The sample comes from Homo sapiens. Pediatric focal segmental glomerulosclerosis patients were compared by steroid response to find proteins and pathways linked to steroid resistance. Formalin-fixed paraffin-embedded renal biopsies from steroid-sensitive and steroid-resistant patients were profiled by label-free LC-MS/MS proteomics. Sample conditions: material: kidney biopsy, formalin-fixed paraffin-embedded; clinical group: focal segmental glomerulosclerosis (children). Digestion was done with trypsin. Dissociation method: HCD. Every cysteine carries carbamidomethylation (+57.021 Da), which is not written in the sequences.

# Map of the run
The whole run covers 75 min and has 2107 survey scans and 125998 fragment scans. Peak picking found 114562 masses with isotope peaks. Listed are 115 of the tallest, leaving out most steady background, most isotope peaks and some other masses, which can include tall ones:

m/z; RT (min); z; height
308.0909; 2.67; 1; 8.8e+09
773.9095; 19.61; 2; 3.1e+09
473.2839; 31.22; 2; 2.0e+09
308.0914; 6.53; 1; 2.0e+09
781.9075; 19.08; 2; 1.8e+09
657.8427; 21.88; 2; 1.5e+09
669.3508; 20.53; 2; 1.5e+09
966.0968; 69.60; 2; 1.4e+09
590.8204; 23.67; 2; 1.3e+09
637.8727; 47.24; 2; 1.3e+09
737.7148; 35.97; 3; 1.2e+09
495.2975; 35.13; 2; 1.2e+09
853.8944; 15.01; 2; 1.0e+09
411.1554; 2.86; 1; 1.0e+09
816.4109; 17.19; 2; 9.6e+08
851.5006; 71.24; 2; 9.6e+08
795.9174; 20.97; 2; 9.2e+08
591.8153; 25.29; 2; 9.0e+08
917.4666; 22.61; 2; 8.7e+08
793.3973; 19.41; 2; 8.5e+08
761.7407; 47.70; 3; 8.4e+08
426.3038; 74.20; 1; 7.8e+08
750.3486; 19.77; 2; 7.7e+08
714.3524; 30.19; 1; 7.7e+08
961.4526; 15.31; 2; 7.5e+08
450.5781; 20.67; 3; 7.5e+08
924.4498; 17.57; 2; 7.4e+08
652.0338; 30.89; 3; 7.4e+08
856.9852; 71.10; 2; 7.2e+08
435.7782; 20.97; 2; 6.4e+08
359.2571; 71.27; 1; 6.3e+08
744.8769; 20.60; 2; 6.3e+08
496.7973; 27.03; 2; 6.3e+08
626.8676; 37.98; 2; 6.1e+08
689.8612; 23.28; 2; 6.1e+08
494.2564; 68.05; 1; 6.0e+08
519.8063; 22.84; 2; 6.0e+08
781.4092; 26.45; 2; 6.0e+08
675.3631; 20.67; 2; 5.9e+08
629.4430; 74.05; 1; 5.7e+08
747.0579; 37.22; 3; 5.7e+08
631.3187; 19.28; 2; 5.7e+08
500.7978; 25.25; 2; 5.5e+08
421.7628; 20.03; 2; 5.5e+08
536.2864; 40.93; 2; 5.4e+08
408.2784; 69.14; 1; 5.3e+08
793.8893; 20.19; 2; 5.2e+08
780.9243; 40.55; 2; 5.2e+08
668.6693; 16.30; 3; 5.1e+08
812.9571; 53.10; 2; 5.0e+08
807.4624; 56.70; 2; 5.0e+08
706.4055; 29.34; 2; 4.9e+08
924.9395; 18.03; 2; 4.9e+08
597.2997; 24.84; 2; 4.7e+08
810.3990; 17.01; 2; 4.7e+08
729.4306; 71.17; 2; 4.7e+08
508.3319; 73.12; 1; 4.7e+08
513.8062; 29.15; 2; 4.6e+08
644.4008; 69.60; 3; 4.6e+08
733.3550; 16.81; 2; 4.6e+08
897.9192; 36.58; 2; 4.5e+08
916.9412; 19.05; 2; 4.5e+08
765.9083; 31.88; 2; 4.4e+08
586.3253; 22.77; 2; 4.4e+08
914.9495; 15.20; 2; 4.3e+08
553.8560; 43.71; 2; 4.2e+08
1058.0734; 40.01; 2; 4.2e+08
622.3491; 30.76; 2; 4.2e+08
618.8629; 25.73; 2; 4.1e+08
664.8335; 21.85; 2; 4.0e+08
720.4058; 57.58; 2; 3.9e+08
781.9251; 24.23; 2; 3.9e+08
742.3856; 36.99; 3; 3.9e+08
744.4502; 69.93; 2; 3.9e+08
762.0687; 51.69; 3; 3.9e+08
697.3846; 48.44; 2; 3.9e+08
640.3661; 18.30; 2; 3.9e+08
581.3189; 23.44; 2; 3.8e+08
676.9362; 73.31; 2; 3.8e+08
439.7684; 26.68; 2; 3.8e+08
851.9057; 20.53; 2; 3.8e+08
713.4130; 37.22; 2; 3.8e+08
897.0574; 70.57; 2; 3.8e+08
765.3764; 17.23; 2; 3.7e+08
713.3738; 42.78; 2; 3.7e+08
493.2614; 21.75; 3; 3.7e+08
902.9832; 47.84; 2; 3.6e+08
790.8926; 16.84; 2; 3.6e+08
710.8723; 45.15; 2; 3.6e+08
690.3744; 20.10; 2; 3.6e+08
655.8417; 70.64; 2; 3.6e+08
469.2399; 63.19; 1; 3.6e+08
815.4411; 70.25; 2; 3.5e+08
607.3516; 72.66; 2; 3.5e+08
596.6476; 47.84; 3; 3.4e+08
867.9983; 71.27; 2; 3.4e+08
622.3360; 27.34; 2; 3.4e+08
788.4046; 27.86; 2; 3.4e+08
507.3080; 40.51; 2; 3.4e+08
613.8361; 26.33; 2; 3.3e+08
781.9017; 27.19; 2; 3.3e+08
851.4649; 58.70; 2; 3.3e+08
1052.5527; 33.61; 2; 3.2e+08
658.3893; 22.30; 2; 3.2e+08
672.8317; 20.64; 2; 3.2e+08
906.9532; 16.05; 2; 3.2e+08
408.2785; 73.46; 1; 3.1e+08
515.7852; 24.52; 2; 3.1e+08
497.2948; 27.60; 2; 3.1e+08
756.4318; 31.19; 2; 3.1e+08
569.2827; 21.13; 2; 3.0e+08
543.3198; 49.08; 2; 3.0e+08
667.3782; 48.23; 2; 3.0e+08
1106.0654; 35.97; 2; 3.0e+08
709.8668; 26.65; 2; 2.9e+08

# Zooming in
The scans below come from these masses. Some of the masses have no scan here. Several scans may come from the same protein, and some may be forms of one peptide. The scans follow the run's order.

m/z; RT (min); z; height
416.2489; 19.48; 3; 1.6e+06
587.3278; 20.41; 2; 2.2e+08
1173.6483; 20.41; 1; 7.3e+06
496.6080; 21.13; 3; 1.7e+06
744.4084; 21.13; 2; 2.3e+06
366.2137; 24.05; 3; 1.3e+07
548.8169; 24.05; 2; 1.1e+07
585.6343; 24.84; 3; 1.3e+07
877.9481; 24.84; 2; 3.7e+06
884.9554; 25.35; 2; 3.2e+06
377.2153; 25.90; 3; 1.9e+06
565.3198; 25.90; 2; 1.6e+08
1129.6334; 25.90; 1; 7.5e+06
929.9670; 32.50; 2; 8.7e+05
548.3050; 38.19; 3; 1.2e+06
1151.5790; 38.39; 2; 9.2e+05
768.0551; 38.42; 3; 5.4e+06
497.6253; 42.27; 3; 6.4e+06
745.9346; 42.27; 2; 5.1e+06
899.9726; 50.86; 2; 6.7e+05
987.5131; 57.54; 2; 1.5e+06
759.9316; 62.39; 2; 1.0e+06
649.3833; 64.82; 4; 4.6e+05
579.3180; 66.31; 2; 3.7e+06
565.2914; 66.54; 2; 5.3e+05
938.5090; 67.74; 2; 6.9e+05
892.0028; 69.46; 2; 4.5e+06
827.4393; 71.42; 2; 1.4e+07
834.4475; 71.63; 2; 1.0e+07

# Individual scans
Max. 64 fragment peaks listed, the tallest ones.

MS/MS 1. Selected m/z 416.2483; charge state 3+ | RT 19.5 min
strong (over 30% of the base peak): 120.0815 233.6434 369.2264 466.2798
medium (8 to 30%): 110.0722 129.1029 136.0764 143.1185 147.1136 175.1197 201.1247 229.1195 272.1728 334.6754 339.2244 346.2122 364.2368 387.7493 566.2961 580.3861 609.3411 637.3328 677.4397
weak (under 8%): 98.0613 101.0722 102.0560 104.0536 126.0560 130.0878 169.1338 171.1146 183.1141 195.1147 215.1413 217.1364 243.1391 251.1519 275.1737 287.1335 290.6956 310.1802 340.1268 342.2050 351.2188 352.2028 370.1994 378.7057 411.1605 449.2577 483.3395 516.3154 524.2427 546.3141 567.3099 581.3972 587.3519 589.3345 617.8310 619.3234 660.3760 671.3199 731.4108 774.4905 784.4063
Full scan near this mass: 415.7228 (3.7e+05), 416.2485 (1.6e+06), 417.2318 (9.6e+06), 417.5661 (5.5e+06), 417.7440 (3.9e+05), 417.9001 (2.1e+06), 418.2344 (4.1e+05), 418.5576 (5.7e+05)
Peak assignments:
* 147.1136 = y1+
* 580.3861 = y5+
* 290.6956 = y5++
* 677.4397 = y6+
* 339.2244 = y6++
* 774.4905 = y7+
* 387.7493 = y7++
* 229.1195 = b2+
* 342.2050 = b3+
* 129.1029 = y1-H2O+
* 130.0878 = y1-NH3+
* 201.1247 = a2+
* 102.0560 = imm E
* 104.0536 = imm M
Candidate peptides:
1) VEIMPPPPK[Methyl]PK, 40%

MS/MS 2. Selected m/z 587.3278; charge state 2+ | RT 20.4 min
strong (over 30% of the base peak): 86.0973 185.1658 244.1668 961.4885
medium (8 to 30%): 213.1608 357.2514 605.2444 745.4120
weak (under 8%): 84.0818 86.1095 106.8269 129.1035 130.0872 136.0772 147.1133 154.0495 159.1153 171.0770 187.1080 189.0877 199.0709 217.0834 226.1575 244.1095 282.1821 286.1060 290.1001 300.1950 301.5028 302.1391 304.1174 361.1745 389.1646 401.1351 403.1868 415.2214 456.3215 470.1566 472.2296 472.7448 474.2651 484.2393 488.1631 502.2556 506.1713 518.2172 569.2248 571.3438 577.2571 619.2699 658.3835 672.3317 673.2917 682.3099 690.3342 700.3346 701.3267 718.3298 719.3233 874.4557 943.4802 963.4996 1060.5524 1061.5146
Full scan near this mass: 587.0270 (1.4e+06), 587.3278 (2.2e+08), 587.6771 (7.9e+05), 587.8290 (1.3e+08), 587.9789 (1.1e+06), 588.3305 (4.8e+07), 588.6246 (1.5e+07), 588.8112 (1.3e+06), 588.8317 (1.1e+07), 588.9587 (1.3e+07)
Peak assignments:
* 147.1133 = y1+
* 244.1668 = y2+
* 357.2514 = y3+
* 456.3215 = y4+
* 571.3438 = y5+
* 658.3835 = y6+
* 745.4120 = y7+
* 874.4557 = y8+
* 961.4885 = y9+
* 1060.5524 = y10+
* 213.1608 = b2+
* 300.1950 = b3+
* 718.3298 = b7+
* 129.1035 = y1-H2O+
* 130.0872 = y1-NH3+
* 226.1575 = y2-H2O+
* 943.4802 = y9-H2O+
* 282.1821 = b3-H2O+
* 185.1658 = a2+
* 690.3342 = a7+
* 159.1153 = VS-CO internal
* 187.1080 = VS internal
* 189.0877 = SE-CO internal
* 199.0709 = SE-H2O internal
* 217.0834 = SE internal
* 286.1060 = SES-H2O internal
* 290.1001 = SSD internal
* 304.1174 = SES internal
* 403.1868 = VSES internal
* 415.2214 = SDVL internal
* 84.0818 = imm K-NH3
* 86.0973 = imm L/I
Candidate peptides:
1) LVSESSDVLPK, 99%

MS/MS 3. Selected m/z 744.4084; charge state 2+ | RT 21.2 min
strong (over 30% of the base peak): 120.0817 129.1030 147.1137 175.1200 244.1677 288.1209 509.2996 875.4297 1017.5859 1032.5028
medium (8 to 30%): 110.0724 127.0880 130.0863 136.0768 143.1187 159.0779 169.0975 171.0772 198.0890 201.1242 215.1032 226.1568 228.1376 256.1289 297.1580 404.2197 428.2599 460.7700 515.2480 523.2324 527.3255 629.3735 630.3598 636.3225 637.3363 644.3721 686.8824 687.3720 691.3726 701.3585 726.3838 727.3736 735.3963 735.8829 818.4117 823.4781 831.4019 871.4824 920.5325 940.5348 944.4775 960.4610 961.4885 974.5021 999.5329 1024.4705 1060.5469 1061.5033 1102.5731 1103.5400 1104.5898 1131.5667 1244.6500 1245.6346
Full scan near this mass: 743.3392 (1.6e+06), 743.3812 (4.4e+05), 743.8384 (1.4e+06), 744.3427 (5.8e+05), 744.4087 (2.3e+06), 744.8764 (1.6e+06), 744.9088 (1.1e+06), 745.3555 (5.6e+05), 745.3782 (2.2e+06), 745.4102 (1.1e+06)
Peak assignments: -
Candidate peptides: unassigned

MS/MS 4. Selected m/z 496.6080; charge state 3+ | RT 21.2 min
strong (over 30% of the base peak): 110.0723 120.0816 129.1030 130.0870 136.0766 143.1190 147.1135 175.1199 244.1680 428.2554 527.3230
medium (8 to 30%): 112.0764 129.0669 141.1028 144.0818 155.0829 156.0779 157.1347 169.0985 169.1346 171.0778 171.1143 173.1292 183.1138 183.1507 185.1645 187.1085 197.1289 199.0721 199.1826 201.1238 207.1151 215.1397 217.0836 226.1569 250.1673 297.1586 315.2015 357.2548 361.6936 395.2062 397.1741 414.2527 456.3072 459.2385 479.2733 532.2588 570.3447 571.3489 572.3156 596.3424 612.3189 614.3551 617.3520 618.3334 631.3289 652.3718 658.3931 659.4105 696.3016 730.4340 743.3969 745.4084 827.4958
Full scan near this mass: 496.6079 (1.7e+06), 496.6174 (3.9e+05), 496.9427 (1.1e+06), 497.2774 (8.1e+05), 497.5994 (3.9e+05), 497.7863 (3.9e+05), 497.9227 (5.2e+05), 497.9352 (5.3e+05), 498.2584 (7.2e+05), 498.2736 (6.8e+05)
Peak assignments: -
Candidate peptides: unassigned

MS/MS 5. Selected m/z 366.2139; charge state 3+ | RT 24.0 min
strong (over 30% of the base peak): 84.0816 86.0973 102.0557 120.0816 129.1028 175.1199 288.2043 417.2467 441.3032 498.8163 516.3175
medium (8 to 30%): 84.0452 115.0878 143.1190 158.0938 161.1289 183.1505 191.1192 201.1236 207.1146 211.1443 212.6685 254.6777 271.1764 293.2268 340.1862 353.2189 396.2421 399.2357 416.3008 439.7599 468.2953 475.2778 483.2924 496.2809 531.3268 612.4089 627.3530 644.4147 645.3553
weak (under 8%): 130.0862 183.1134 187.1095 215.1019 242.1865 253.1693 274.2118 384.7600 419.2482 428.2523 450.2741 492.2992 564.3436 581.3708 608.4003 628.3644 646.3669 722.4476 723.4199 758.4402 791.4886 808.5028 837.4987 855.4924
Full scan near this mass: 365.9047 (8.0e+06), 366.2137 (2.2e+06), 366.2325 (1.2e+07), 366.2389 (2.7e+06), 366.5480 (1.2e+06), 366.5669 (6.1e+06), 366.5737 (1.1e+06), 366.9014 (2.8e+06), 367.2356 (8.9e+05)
Peak assignments:
* 175.1199 = y1+
* 416.3008 = y3+
* 531.3268 = y4+
* 644.4147 = y5+
* 791.4886 = y6+
* 396.2421 = y6++
* 439.7599 = y7++
* 475.2778 = y8++
* 158.0938 = y1-NH3+
* 191.1192 = a2+
* 86.0973 = imm L/I
* 120.0816 = imm F
Candidate peptides:
1) FASFIDK[Methyl]VR, 85%

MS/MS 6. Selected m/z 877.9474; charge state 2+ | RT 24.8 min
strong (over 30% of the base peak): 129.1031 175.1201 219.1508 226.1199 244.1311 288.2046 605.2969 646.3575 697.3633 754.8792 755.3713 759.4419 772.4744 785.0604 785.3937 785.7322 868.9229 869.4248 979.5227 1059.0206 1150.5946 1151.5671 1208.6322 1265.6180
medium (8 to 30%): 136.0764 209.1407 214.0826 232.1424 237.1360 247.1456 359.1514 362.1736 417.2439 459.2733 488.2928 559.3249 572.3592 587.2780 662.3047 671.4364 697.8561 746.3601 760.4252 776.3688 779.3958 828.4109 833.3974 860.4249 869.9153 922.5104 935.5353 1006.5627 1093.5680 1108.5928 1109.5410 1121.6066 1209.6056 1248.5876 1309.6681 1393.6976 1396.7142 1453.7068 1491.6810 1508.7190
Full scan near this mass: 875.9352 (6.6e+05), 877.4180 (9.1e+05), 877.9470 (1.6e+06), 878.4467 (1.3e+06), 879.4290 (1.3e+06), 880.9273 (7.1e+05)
Peak assignments:
* 175.1201 = y1+
* 288.2046 = y2+
* 417.2439 = y3+
* 488.2928 = y4+
* 559.3249 = y5+
* 646.3575 = y6+
* 759.4419 = y7+
* 922.5104 = y8+
* 979.5227 = y9+
* 1093.5680 = y10+
* 1150.5946 = y11+
* 1265.6180 = y12+
* 1393.6976 = y13+
* 697.3633 = y13++
* 754.8792 = y14++
* 828.4109 = y15++
* 247.1456 = b2+
* 362.1736 = b3+
* 605.2969 = b5+
* 776.3688 = b7+
* 1109.5410 = b10+
* 1248.5876 = y12-NH3+
* 746.3601 = y14-NH3++
* 587.2780 = b5-H2O+
* 219.1508 = a2+
* 869.4248 = p-NH3++
* 244.1311 = DK internal
* 136.0764 = imm Y
Candidate peptides:
1) VFDKDGNGYISAAELR, 99%

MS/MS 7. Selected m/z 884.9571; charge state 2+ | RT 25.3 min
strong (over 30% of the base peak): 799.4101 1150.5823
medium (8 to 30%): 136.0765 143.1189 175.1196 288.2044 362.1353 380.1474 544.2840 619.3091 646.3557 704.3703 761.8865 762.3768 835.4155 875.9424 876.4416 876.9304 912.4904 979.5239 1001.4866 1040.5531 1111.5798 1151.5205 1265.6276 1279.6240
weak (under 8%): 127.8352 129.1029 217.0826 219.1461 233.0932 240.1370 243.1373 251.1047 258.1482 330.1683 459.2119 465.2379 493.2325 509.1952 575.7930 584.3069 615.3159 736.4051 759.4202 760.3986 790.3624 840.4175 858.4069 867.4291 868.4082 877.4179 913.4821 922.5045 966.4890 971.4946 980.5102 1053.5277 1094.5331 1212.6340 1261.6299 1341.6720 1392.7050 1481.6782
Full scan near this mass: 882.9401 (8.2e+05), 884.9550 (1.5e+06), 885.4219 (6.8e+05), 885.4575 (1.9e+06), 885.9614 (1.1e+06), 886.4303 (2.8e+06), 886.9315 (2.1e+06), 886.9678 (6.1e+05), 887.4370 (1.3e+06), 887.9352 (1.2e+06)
Peak assignments: -
Candidate peptides: not identified

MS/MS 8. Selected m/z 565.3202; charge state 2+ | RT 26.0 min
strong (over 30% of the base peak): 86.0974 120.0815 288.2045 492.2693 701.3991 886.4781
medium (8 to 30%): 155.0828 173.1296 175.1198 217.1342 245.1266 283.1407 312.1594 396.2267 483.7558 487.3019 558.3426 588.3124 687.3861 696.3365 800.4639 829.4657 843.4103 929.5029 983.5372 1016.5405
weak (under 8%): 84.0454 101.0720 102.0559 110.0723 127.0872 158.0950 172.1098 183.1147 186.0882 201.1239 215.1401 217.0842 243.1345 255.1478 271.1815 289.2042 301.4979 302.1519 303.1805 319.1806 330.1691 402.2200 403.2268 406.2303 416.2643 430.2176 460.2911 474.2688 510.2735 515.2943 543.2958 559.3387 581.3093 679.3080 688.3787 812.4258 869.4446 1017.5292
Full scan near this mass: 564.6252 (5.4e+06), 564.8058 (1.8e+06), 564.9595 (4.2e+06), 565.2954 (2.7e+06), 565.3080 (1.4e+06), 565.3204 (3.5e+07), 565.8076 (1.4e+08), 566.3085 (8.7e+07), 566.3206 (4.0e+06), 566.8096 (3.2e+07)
Peak assignments:
* 175.1198 = y1+
* 303.1805 = y2+
* 416.2643 = y3+
* 487.3019 = y4+
* 558.3426 = y5+
* 687.3861 = y6+
* 800.4639 = y7+
* 929.5029 = y8+
* 1016.5405 = y9+
* 201.1239 = b2+
* 330.1691 = b3+
* 158.0950 = y1-NH3+
* 183.1147 = b2-H2O+
* 312.1594 = b3-H2O+
* 173.1296 = a2+
* 84.0454 = imm E-H2O
* 86.0974 = imm L/I
* 101.0720 = imm Q
* 102.0559 = imm E
Candidate peptides:
1) LSELEAALQR, 99%
Probably co-isolated: FPGQLNADLR [z=2] - y2+ 288.2045, b3+ 302.1519, y4+ 474.2688, b5+ 543.2958, y5+ 588.3124, y6+ 701.3991, b8+ 843.4103, y8+ 886.4781, y9+ 983.5372

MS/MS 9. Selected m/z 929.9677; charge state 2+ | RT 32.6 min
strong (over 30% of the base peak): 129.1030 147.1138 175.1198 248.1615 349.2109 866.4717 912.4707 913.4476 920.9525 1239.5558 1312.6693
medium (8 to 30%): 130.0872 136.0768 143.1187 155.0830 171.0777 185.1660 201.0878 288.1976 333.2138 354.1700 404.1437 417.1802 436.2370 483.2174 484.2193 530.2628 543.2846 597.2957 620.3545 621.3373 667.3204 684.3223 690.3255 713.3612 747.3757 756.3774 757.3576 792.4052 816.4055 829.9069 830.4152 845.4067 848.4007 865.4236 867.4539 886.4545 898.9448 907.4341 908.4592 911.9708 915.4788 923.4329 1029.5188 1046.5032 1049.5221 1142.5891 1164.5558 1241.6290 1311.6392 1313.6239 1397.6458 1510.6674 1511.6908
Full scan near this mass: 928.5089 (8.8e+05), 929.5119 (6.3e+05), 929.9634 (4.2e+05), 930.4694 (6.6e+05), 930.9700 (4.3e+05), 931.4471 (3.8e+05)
Peak assignments: -
Candidate peptides: no confident match

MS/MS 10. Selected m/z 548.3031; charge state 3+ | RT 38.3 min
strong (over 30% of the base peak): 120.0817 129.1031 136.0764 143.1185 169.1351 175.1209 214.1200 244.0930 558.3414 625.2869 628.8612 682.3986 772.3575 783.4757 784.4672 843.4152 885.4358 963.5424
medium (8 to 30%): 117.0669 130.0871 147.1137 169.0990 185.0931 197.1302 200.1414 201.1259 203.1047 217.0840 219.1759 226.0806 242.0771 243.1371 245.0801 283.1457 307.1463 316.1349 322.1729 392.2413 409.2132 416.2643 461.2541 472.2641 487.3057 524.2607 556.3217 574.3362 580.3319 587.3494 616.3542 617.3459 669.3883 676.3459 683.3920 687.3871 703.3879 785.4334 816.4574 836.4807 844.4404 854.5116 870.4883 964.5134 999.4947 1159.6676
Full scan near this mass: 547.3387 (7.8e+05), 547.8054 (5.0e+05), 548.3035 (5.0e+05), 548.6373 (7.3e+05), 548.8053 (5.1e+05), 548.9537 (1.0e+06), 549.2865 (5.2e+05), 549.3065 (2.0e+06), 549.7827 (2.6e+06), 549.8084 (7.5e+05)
Peak assignments:
* 175.1209 = y1+
* 416.2643 = y3+
* 487.3057 = y4+
* 558.3414 = y5+
* 687.3871 = y6+
* 843.4152 = b8+
* 556.3217 = y10-H2O++
Candidate peptides:
1) DANAK[Methyl]LSELEAALQR, 25%
2) DANAKLSE[Methyl]LEAALQR, 10%
3) D[Methyl]ANAKLSELEAALQR, 5%

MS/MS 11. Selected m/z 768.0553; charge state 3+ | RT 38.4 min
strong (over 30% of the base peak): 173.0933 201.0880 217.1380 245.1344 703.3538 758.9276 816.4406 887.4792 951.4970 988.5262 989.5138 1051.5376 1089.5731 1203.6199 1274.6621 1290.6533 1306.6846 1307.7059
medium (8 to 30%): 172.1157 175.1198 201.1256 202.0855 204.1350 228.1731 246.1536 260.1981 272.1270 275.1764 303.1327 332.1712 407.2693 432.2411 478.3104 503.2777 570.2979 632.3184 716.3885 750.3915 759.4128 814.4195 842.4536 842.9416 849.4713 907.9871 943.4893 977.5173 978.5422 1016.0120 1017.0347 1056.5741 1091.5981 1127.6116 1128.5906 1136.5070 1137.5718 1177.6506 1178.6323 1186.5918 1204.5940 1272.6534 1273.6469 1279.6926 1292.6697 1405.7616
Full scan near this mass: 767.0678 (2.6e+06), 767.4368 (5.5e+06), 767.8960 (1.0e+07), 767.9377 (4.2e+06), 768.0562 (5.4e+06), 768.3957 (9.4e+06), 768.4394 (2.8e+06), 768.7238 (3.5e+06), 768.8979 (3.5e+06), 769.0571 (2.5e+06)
Peak assignments:
* 204.1350 = y2+
* 275.1764 = y3+
* 1137.5718 = y10+
* 1279.6926 = y11+
* 842.4536 = y14++
* 907.9871 = y15++
* 951.4970 = y16++
* 1016.0120 = y17++
* 1051.5376 = y18++
* 201.0880 = b2+
* 272.1270 = b3+
* 173.0933 = a2+
Candidate peptides:
1) AEAESMYQIK[Methyl]YEELQSLAGK, 15%
2) AEAESMYQIKYE[Methyl]ELQSLAGK, 10%
3) AEAESMYQIKYEE[Methyl]LQSLAGK, 10%

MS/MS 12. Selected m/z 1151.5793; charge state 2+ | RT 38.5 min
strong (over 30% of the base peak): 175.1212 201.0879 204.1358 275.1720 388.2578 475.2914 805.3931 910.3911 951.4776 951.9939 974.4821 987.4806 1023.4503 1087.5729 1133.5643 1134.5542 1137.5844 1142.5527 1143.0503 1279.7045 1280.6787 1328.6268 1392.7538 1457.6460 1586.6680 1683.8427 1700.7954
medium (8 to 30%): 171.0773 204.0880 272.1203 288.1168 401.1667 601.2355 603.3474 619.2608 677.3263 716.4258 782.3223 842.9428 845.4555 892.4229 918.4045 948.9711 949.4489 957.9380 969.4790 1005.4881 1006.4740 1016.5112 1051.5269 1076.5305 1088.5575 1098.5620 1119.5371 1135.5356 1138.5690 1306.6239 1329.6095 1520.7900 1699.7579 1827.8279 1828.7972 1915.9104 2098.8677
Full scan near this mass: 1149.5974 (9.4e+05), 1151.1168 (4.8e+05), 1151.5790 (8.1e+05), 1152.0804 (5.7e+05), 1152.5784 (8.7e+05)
Peak assignments:
* 204.1358 = y2+
* 275.1720 = y3+
* 388.2578 = y4+
* 475.2914 = y5+
* 603.3474 = y6+
* 716.4258 = y7+
* 1137.5844 = y10+
* 1279.7045 = y11+
* 1392.7538 = y12+
* 951.4776 = y16++
* 1051.5269 = y18++
* 201.0879 = b2+
* 272.1203 = b3+
* 401.1667 = b4+
* 1023.4503 = b9+
* 1328.6268 = b11+
* 1457.6460 = b12+
* 1699.7579 = b14+
* 1827.8279 = b15+
* 957.9380 = b16++
* 601.2355 = b6-H2O+
* 1005.4881 = b17-H2O++
* 1142.5527 = p-H2O++
* 1143.0503 = p-NH3++
* 288.1168 = AES internal
Candidate peptides:
1) AEAESMYQIK[Methyl]YEELQSLAGK, 90%

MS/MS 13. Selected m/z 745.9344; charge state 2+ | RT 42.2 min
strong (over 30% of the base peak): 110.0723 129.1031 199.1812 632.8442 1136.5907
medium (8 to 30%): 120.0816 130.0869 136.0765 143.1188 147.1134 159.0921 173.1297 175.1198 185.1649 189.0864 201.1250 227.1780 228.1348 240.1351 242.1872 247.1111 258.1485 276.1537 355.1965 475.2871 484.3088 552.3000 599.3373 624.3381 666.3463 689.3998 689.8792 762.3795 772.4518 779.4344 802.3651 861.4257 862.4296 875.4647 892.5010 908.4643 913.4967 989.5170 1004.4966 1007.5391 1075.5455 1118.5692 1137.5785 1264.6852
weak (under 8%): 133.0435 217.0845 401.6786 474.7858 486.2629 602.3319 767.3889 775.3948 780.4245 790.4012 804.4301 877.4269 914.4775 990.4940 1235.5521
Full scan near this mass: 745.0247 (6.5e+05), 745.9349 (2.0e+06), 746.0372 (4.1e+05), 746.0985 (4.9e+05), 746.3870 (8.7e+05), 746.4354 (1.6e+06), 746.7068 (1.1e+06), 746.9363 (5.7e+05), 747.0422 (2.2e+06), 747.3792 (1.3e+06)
Peak assignments:
* 147.1134 = y1+
* 276.1537 = y2+
* 552.3000 = y4+
* 666.3463 = y5+
* 779.4344 = y6+
* 892.5010 = y7+
* 1007.5391 = y8+
* 1136.5907 = y9+
* 1264.6852 = y10+
* 632.8442 = y10++
* 227.1780 = b2+
* 484.3088 = b4+
* 599.3373 = b5+
* 129.1031 = y1-H2O+
* 130.0869 = y1-NH3+
* 258.1485 = y2-H2O+
* 989.5170 = y8-H2O+
* 1118.5692 = y9-H2O+
* 624.3381 = y10-NH3++
* 199.1812 = a2+
* 136.0765 = imm Y
Candidate peptides:
1) ILKEDILNYLEK, 99%

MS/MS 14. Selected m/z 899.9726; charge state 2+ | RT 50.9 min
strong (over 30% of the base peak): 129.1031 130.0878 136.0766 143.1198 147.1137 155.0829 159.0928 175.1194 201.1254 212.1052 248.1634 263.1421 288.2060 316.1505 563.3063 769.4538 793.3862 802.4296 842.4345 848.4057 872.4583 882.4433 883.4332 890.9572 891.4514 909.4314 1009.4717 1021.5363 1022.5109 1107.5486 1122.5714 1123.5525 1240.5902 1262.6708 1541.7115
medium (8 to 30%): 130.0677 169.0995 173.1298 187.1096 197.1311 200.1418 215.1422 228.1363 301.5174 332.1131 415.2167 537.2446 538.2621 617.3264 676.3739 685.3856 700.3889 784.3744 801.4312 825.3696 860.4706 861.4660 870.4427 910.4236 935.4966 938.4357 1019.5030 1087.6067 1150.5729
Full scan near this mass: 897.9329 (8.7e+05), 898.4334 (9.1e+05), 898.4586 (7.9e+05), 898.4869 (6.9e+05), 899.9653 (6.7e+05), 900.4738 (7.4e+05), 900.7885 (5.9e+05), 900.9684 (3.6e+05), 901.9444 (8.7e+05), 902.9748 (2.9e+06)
Peak assignments: -
Candidate peptides: none found

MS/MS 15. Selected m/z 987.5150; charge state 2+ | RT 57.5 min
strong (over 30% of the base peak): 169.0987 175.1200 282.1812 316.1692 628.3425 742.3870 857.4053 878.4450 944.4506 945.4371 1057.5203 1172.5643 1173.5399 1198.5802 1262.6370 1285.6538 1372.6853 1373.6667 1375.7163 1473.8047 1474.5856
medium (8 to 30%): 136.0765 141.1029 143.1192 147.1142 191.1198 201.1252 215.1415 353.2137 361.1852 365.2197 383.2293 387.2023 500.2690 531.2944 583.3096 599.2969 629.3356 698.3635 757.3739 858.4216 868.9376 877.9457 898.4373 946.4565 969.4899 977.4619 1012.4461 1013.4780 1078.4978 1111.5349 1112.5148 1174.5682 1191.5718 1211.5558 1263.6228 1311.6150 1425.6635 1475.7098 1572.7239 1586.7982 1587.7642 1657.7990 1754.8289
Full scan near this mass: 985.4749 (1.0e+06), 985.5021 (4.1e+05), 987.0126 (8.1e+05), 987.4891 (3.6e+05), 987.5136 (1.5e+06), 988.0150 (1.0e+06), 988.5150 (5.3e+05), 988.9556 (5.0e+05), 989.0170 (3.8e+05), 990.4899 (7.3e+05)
Peak assignments:
* 175.1200 = y1+
* 361.1852 = y3+
* 531.2944 = y5+
* 628.3425 = y6+
* 742.3870 = y7+
* 857.4053 = y8+
* 944.4506 = y9+
* 1057.5203 = y10+
* 1172.5643 = y11+
* 1285.6538 = y12+
* 1372.6853 = y13+
* 1586.7982 = y15+
* 877.9457 = y17++
* 316.1692 = b3+
* 387.2023 = b4+
* 868.9376 = y17-H2O++
* 1425.6635 = b14-NH3+
* 191.1198 = a2+
* 282.1812 = PAL internal
* 383.2293 = PALT internal
* 878.4450 = y17++ iso1
Candidate peptides:
1) AFPALTSLDLSDNPGLGER selected as M+1, 90%

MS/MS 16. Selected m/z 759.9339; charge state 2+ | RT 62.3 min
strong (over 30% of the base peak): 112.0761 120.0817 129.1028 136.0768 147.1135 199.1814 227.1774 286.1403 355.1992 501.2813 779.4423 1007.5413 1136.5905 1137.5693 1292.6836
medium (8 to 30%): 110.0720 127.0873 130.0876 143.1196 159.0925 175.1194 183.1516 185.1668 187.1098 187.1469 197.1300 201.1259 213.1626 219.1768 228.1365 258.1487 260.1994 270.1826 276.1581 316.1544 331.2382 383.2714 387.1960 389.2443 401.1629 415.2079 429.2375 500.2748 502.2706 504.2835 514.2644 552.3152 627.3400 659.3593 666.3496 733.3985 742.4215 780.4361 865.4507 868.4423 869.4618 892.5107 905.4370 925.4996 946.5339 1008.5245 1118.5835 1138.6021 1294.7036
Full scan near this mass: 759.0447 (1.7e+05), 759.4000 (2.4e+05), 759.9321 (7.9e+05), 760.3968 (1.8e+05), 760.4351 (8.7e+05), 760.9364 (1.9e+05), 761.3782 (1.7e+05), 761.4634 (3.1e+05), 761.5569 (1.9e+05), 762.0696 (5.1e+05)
Relative to scan 13, the neutral mass is about 28.00 Da heavier. Recurring here: scan 13's b2+, y1+, y2+, y5+, y6+, y7+, y8+ and y9+. Moved by the same mass: that scan's b5+ to 627.3400, y10+ to 1292.6836.
Peak assignments:
* 147.1135 = y1+
* 276.1581 = y2+
* 389.2443 = y3+
* 552.3152 = y4+
* 666.3496 = y5+
* 779.4423 = y6+
* 892.5107 = y7+
* 1007.5413 = y8+
* 504.2835 = y8++
* 1136.5905 = y9+
* 1292.6836 = y10+
* 227.1774 = b2+
* 383.2714 = b3+
* 627.3400 = b5+
* 129.1028 = y1-H2O+
* 130.0876 = y1-NH3+
* 258.1487 = y2-H2O+
* 1118.5835 = y9-H2O+
* 199.1814 = a2+
* 136.0768 = imm Y
Candidate peptides:
1) ILK[Formyl]EDILNYLEK, 90%

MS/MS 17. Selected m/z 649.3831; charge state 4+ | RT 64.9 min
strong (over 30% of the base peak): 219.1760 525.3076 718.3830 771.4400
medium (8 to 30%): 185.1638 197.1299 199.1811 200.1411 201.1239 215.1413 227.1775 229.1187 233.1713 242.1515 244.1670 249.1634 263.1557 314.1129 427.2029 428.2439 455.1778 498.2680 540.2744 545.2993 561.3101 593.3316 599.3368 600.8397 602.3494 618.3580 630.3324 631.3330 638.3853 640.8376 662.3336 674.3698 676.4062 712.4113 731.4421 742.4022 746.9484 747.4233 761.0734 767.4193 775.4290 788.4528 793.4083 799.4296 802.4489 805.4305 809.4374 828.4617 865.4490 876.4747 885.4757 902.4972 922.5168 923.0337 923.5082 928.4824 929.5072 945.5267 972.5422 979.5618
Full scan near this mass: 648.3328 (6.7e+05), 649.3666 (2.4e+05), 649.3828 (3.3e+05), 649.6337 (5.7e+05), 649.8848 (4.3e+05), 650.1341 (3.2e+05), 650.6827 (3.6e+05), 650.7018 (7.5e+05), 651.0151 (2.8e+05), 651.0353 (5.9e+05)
Peak assignments:
* 244.1670 = y2+
* 428.2439 = y4+
* 525.3076 = y5+
* 263.1557 = y5++
* 638.3853 = y6+
* 746.9484 = y14++
* 828.4617 = y15++
* 747.4233 = y20+++
* 227.1775 = b2+
* 599.3368 = b5+
* 712.4113 = b6+
* 922.5168 = b16++
* 876.4747 = y16-H2O++
* 799.4296 = b13-NH3++
* 199.1811 = a2+
* 242.1515 = GAI internal
Candidate peptides:
1) ILKEDILNYLEK[Methyl]QTGAILPPSPK, 60%
2) ILKEDILNYLE[Methyl]KQTGAILPPSPK, 25%

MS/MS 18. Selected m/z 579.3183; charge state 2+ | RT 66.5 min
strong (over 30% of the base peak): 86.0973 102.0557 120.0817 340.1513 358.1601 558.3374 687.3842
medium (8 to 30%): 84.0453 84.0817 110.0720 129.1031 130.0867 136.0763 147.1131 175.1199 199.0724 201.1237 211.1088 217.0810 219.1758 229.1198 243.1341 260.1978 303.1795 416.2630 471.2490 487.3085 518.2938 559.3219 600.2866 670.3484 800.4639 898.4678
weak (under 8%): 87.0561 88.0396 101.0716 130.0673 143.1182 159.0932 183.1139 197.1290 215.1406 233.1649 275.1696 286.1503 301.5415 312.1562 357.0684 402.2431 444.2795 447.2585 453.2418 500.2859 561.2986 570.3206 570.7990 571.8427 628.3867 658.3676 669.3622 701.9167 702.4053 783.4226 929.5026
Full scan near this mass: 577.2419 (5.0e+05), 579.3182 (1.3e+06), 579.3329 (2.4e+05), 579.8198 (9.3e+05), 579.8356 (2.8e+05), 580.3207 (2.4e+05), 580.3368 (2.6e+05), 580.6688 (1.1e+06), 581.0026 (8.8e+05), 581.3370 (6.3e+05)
Relative to scan 8, the neutral mass is about 28.00 Da heavier. Recurring here: that scan's y1+, y2+, y3+, y5+, y6+, y7+ and y8+. Moved by the same mass: scan 8's b2+ to 229.1198, b3+ to 358.1601.
Peak assignments:
* 175.1199 = y1+
* 303.1795 = y2+
* 416.2630 = y3+
* 558.3374 = y5+
* 687.3842 = y6+
* 800.4639 = y7+
* 929.5026 = y8+
* 229.1198 = b2+
* 358.1601 = b3+
* 471.2490 = b4+
* 600.2866 = b5+
* 286.1503 = y2-NH3+
* 669.3622 = y6-H2O+
* 670.3484 = y6-NH3+
* 783.4226 = y7-NH3+
* 211.1088 = b2-H2O+
* 340.1513 = b3-H2O+
* 453.2418 = b4-H2O+
* 201.1237 = a2+
* 570.7990 = p-NH3++
* 199.0724 = SE-H2O internal
* 215.1406 = EL-CO internal
* 217.0810 = SE internal
* 243.1341 = EL internal
* 84.0453 = imm E-H2O
* 86.0973 = imm L/I
* 101.0716 = imm Q
* 102.0557 = imm E
Candidate peptides:
1) [Formyl]-LSELEAALQR, 90%

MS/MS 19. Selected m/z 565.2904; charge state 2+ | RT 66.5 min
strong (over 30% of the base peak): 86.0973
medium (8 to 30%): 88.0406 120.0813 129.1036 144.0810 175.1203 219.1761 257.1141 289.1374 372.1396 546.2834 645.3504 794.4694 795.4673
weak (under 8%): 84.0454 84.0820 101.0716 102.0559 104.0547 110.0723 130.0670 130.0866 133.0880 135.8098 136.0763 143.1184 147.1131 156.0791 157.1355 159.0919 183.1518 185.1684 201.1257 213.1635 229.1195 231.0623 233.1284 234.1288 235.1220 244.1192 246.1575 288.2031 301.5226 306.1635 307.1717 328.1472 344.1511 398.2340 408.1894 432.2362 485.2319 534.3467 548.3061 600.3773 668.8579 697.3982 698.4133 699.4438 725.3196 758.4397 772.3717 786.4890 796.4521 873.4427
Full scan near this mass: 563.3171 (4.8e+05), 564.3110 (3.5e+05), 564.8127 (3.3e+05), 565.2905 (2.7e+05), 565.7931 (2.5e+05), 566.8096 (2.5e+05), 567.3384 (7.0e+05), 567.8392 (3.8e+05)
Peak assignments:
* 175.1203 = y1+
* 246.1575 = y2+
* 432.2362 = y3+
* 546.2834 = y4+
* 645.3504 = y5+
* 758.4397 = y6+
* 873.4427 = y7+
* 257.1141 = b2+
* 372.1396 = b3+
* 485.2319 = b4+
* 229.1195 = a2+
* 344.1511 = a3+
* 231.0623 = DD internal
* 86.0973 = imm L/I
* 88.0406 = imm D
* 159.0919 = imm W
Candidate peptides:
1) [Formyl]-LDDLVNWAR, 85%

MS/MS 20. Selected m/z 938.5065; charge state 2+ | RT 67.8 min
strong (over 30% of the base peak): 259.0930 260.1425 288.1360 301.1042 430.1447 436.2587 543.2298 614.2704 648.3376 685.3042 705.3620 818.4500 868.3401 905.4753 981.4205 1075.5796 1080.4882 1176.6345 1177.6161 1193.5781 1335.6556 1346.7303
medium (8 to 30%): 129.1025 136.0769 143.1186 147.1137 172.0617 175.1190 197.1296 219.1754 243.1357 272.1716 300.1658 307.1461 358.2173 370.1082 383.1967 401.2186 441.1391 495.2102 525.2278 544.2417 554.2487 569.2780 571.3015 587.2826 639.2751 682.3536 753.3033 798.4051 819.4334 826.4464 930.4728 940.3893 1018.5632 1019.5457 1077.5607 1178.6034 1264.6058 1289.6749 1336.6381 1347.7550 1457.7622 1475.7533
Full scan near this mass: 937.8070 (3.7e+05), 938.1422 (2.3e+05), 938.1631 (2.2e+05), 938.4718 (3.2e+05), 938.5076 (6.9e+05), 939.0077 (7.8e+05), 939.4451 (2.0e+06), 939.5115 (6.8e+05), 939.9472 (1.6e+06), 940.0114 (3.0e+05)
Peak assignments: -
Candidate peptides: no confident match

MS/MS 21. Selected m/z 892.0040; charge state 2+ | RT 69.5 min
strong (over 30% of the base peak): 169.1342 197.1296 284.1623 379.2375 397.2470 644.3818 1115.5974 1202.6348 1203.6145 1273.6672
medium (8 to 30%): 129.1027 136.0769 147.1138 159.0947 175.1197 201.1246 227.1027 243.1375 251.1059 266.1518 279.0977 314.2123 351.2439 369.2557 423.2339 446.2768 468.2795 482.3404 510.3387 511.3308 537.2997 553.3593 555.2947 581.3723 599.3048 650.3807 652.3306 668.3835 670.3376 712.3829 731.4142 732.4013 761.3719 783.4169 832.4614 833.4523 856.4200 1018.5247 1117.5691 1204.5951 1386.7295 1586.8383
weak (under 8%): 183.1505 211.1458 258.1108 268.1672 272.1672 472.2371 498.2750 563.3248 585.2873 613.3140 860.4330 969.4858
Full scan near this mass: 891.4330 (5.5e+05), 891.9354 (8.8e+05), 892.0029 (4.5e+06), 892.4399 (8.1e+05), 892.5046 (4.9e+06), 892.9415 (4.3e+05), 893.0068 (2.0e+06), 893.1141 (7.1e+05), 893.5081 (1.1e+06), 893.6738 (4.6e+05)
Peak assignments:
* 147.1138 = y1+
* 446.2768 = y3+
* 644.3818 = y5+
* 731.4142 = y6+
* 832.4614 = y7+
* 1115.5974 = y9+
* 1202.6348 = y10+
* 1273.6672 = y11+
* 197.1296 = b2+
* 284.1623 = b3+
* 397.2470 = b4+
* 581.3723 = b6+
* 129.1027 = y1-H2O+
* 266.1518 = b3-H2O+
* 379.2375 = b4-H2O+
* 169.1342 = a2+
* 201.1246 = SL internal
* 314.2123 = SLL internal
* 498.2750 = PTWL internal
* 159.0947 = imm W
Candidate peptides:
1) PVSLLASPWTSPTWLK, 99%

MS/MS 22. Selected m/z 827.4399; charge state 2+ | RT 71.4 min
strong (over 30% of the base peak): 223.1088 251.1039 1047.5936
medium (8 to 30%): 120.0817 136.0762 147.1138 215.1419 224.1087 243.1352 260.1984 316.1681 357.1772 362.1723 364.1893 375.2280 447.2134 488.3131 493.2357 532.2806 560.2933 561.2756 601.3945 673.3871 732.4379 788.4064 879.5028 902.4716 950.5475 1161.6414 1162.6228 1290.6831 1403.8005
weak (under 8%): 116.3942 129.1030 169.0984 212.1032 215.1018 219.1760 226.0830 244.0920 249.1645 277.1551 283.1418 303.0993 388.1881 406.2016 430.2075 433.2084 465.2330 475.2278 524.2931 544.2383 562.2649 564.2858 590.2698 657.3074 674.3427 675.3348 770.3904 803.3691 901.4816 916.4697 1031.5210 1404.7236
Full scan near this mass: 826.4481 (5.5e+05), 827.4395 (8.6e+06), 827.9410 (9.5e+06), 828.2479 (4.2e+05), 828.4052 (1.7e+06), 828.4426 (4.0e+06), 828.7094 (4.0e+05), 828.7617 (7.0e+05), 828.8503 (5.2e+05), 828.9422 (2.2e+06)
Peak assignments:
* 147.1138 = y1+
* 260.1984 = y2+
* 375.2280 = y3+
* 488.3131 = y4+
* 601.3945 = y5+
* 732.4379 = y6+
* 879.5028 = y7+
* 950.5475 = y8+
* 1047.5936 = y9+
* 1161.6414 = y10+
* 1290.6831 = y11+
* 251.1039 = b2+
* 364.1893 = b3+
* 493.2357 = b4+
* 129.1030 = y1-H2O+
* 475.2278 = b4-H2O+
* 223.1088 = a2+
* 169.0984 = PA internal
* 212.1032 = NP internal
* 215.1419 = LE-CO internal
* 226.0830 = EN-H2O internal
* 243.1352 = LE internal
* 244.0920 = EN internal
* 277.1551 = YL internal
* 283.1418 = NPA internal
* 316.1681 = PAF internal
* 357.1772 = LEN internal
* 388.1881 = YLE-H2O internal
* 406.2016 = YLE internal
* 560.2933 = PAFML internal
* 120.0817 = imm F
* 136.0762 = imm Y
Candidate peptides:
1) SYLENPAFMLLDLK, 99%

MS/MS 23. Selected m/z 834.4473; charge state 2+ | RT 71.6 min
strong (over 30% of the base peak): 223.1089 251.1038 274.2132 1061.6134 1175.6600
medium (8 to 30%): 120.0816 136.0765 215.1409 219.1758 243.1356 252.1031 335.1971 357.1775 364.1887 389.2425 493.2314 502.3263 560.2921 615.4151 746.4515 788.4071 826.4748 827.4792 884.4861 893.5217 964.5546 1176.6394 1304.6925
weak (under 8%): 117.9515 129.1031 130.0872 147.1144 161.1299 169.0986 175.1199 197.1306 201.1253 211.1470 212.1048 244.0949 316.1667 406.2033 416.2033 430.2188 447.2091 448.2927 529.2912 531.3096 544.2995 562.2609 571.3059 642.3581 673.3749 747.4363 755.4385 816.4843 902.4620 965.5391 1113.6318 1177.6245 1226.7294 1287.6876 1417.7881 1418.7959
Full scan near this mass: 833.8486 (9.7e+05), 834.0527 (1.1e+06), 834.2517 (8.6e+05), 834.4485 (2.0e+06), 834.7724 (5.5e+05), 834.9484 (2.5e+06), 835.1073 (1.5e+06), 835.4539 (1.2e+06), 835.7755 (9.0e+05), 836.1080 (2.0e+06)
Peak assignments: -
Candidate peptides: unassigned

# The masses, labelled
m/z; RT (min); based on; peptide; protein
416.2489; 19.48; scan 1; VEIMPPPPK[Methyl]PK (only a guess); DBT, if the peptide is right
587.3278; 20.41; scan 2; LVSESSDVLPK; KRT8 (or a close relative)
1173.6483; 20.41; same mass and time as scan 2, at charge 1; LVSESSDVLPK; KRT8 (or a close relative)
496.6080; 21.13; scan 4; unknown; -
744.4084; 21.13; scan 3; unknown; -
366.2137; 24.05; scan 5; FASFIDK[Methyl]VR; KRT8 (or a close relative)
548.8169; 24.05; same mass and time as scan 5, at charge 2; FASFIDK[Methyl]VR; KRT8 (or a close relative)
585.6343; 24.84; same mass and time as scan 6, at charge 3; VFDKDGNGYISAAELR; CALM1
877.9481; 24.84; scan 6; VFDKDGNGYISAAELR; CALM1
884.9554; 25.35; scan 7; unknown; -
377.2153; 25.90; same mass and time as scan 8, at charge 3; LSELEAALQR; KRT8 (or a close relative)
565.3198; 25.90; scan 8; LSELEAALQR; KRT8 (or a close relative)
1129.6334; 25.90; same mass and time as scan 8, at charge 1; LSELEAALQR; KRT8 (or a close relative)
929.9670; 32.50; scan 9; unknown; -
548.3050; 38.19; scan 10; DANAK[Methyl]LSELEAALQR (only a guess); KRT8 (or a close relative), if the peptide is right
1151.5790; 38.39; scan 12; AEAESMYQIK[Methyl]YEELQSLAGK; KRT8 (or a close relative)
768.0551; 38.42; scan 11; AEAESMYQIK[Methyl]YEELQSLAGK (only a guess); KRT8 (or a close relative), if the peptide is right
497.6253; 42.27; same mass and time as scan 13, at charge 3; ILKEDILNYLEK; DBT
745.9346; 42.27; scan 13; ILKEDILNYLEK; DBT
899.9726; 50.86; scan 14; unknown; -
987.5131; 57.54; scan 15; AFPALTSLDLSDNPGLGER selected as M+1; -
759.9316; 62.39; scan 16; ILK[Formyl]EDILNYLEK; DBT
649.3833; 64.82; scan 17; ILKEDILNYLEK[Methyl]QTGAILPPSPK (site uncertain); DBT
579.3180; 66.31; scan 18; [Formyl]-LSELEAALQR; KRT8 (or a close relative)
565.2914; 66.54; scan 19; [Formyl]-LDDLVNWAR; NDUFS7
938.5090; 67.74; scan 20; unknown; -
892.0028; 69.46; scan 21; PVSLLASPWTSPTWLK; GBA1
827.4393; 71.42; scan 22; SYLENPAFMLLDLK; DBT
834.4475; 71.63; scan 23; unknown; -

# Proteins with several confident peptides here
- Scans 2, 5, 8, 12 and 18: 4 peptides of Keratin, type II cytoskeletal 8 (KRT8, P05787). These scans cover residues 102-110, 276-295, 353-362 and 473-483 of its 483 residues. 1 of the peptides could also come from a close relative. Scans 10 and 11 may belong here too.
- Scans 13, 16, 17 and 22: 3 peptides of Lipoamide acyltransferase component of branched-chain alpha-keto acid dehydrogenase complex, mitochondrial (DBT, P11182). These scans cover residues 200-222 and 469-482 of its 482 residues. Scan 1 may belong here too.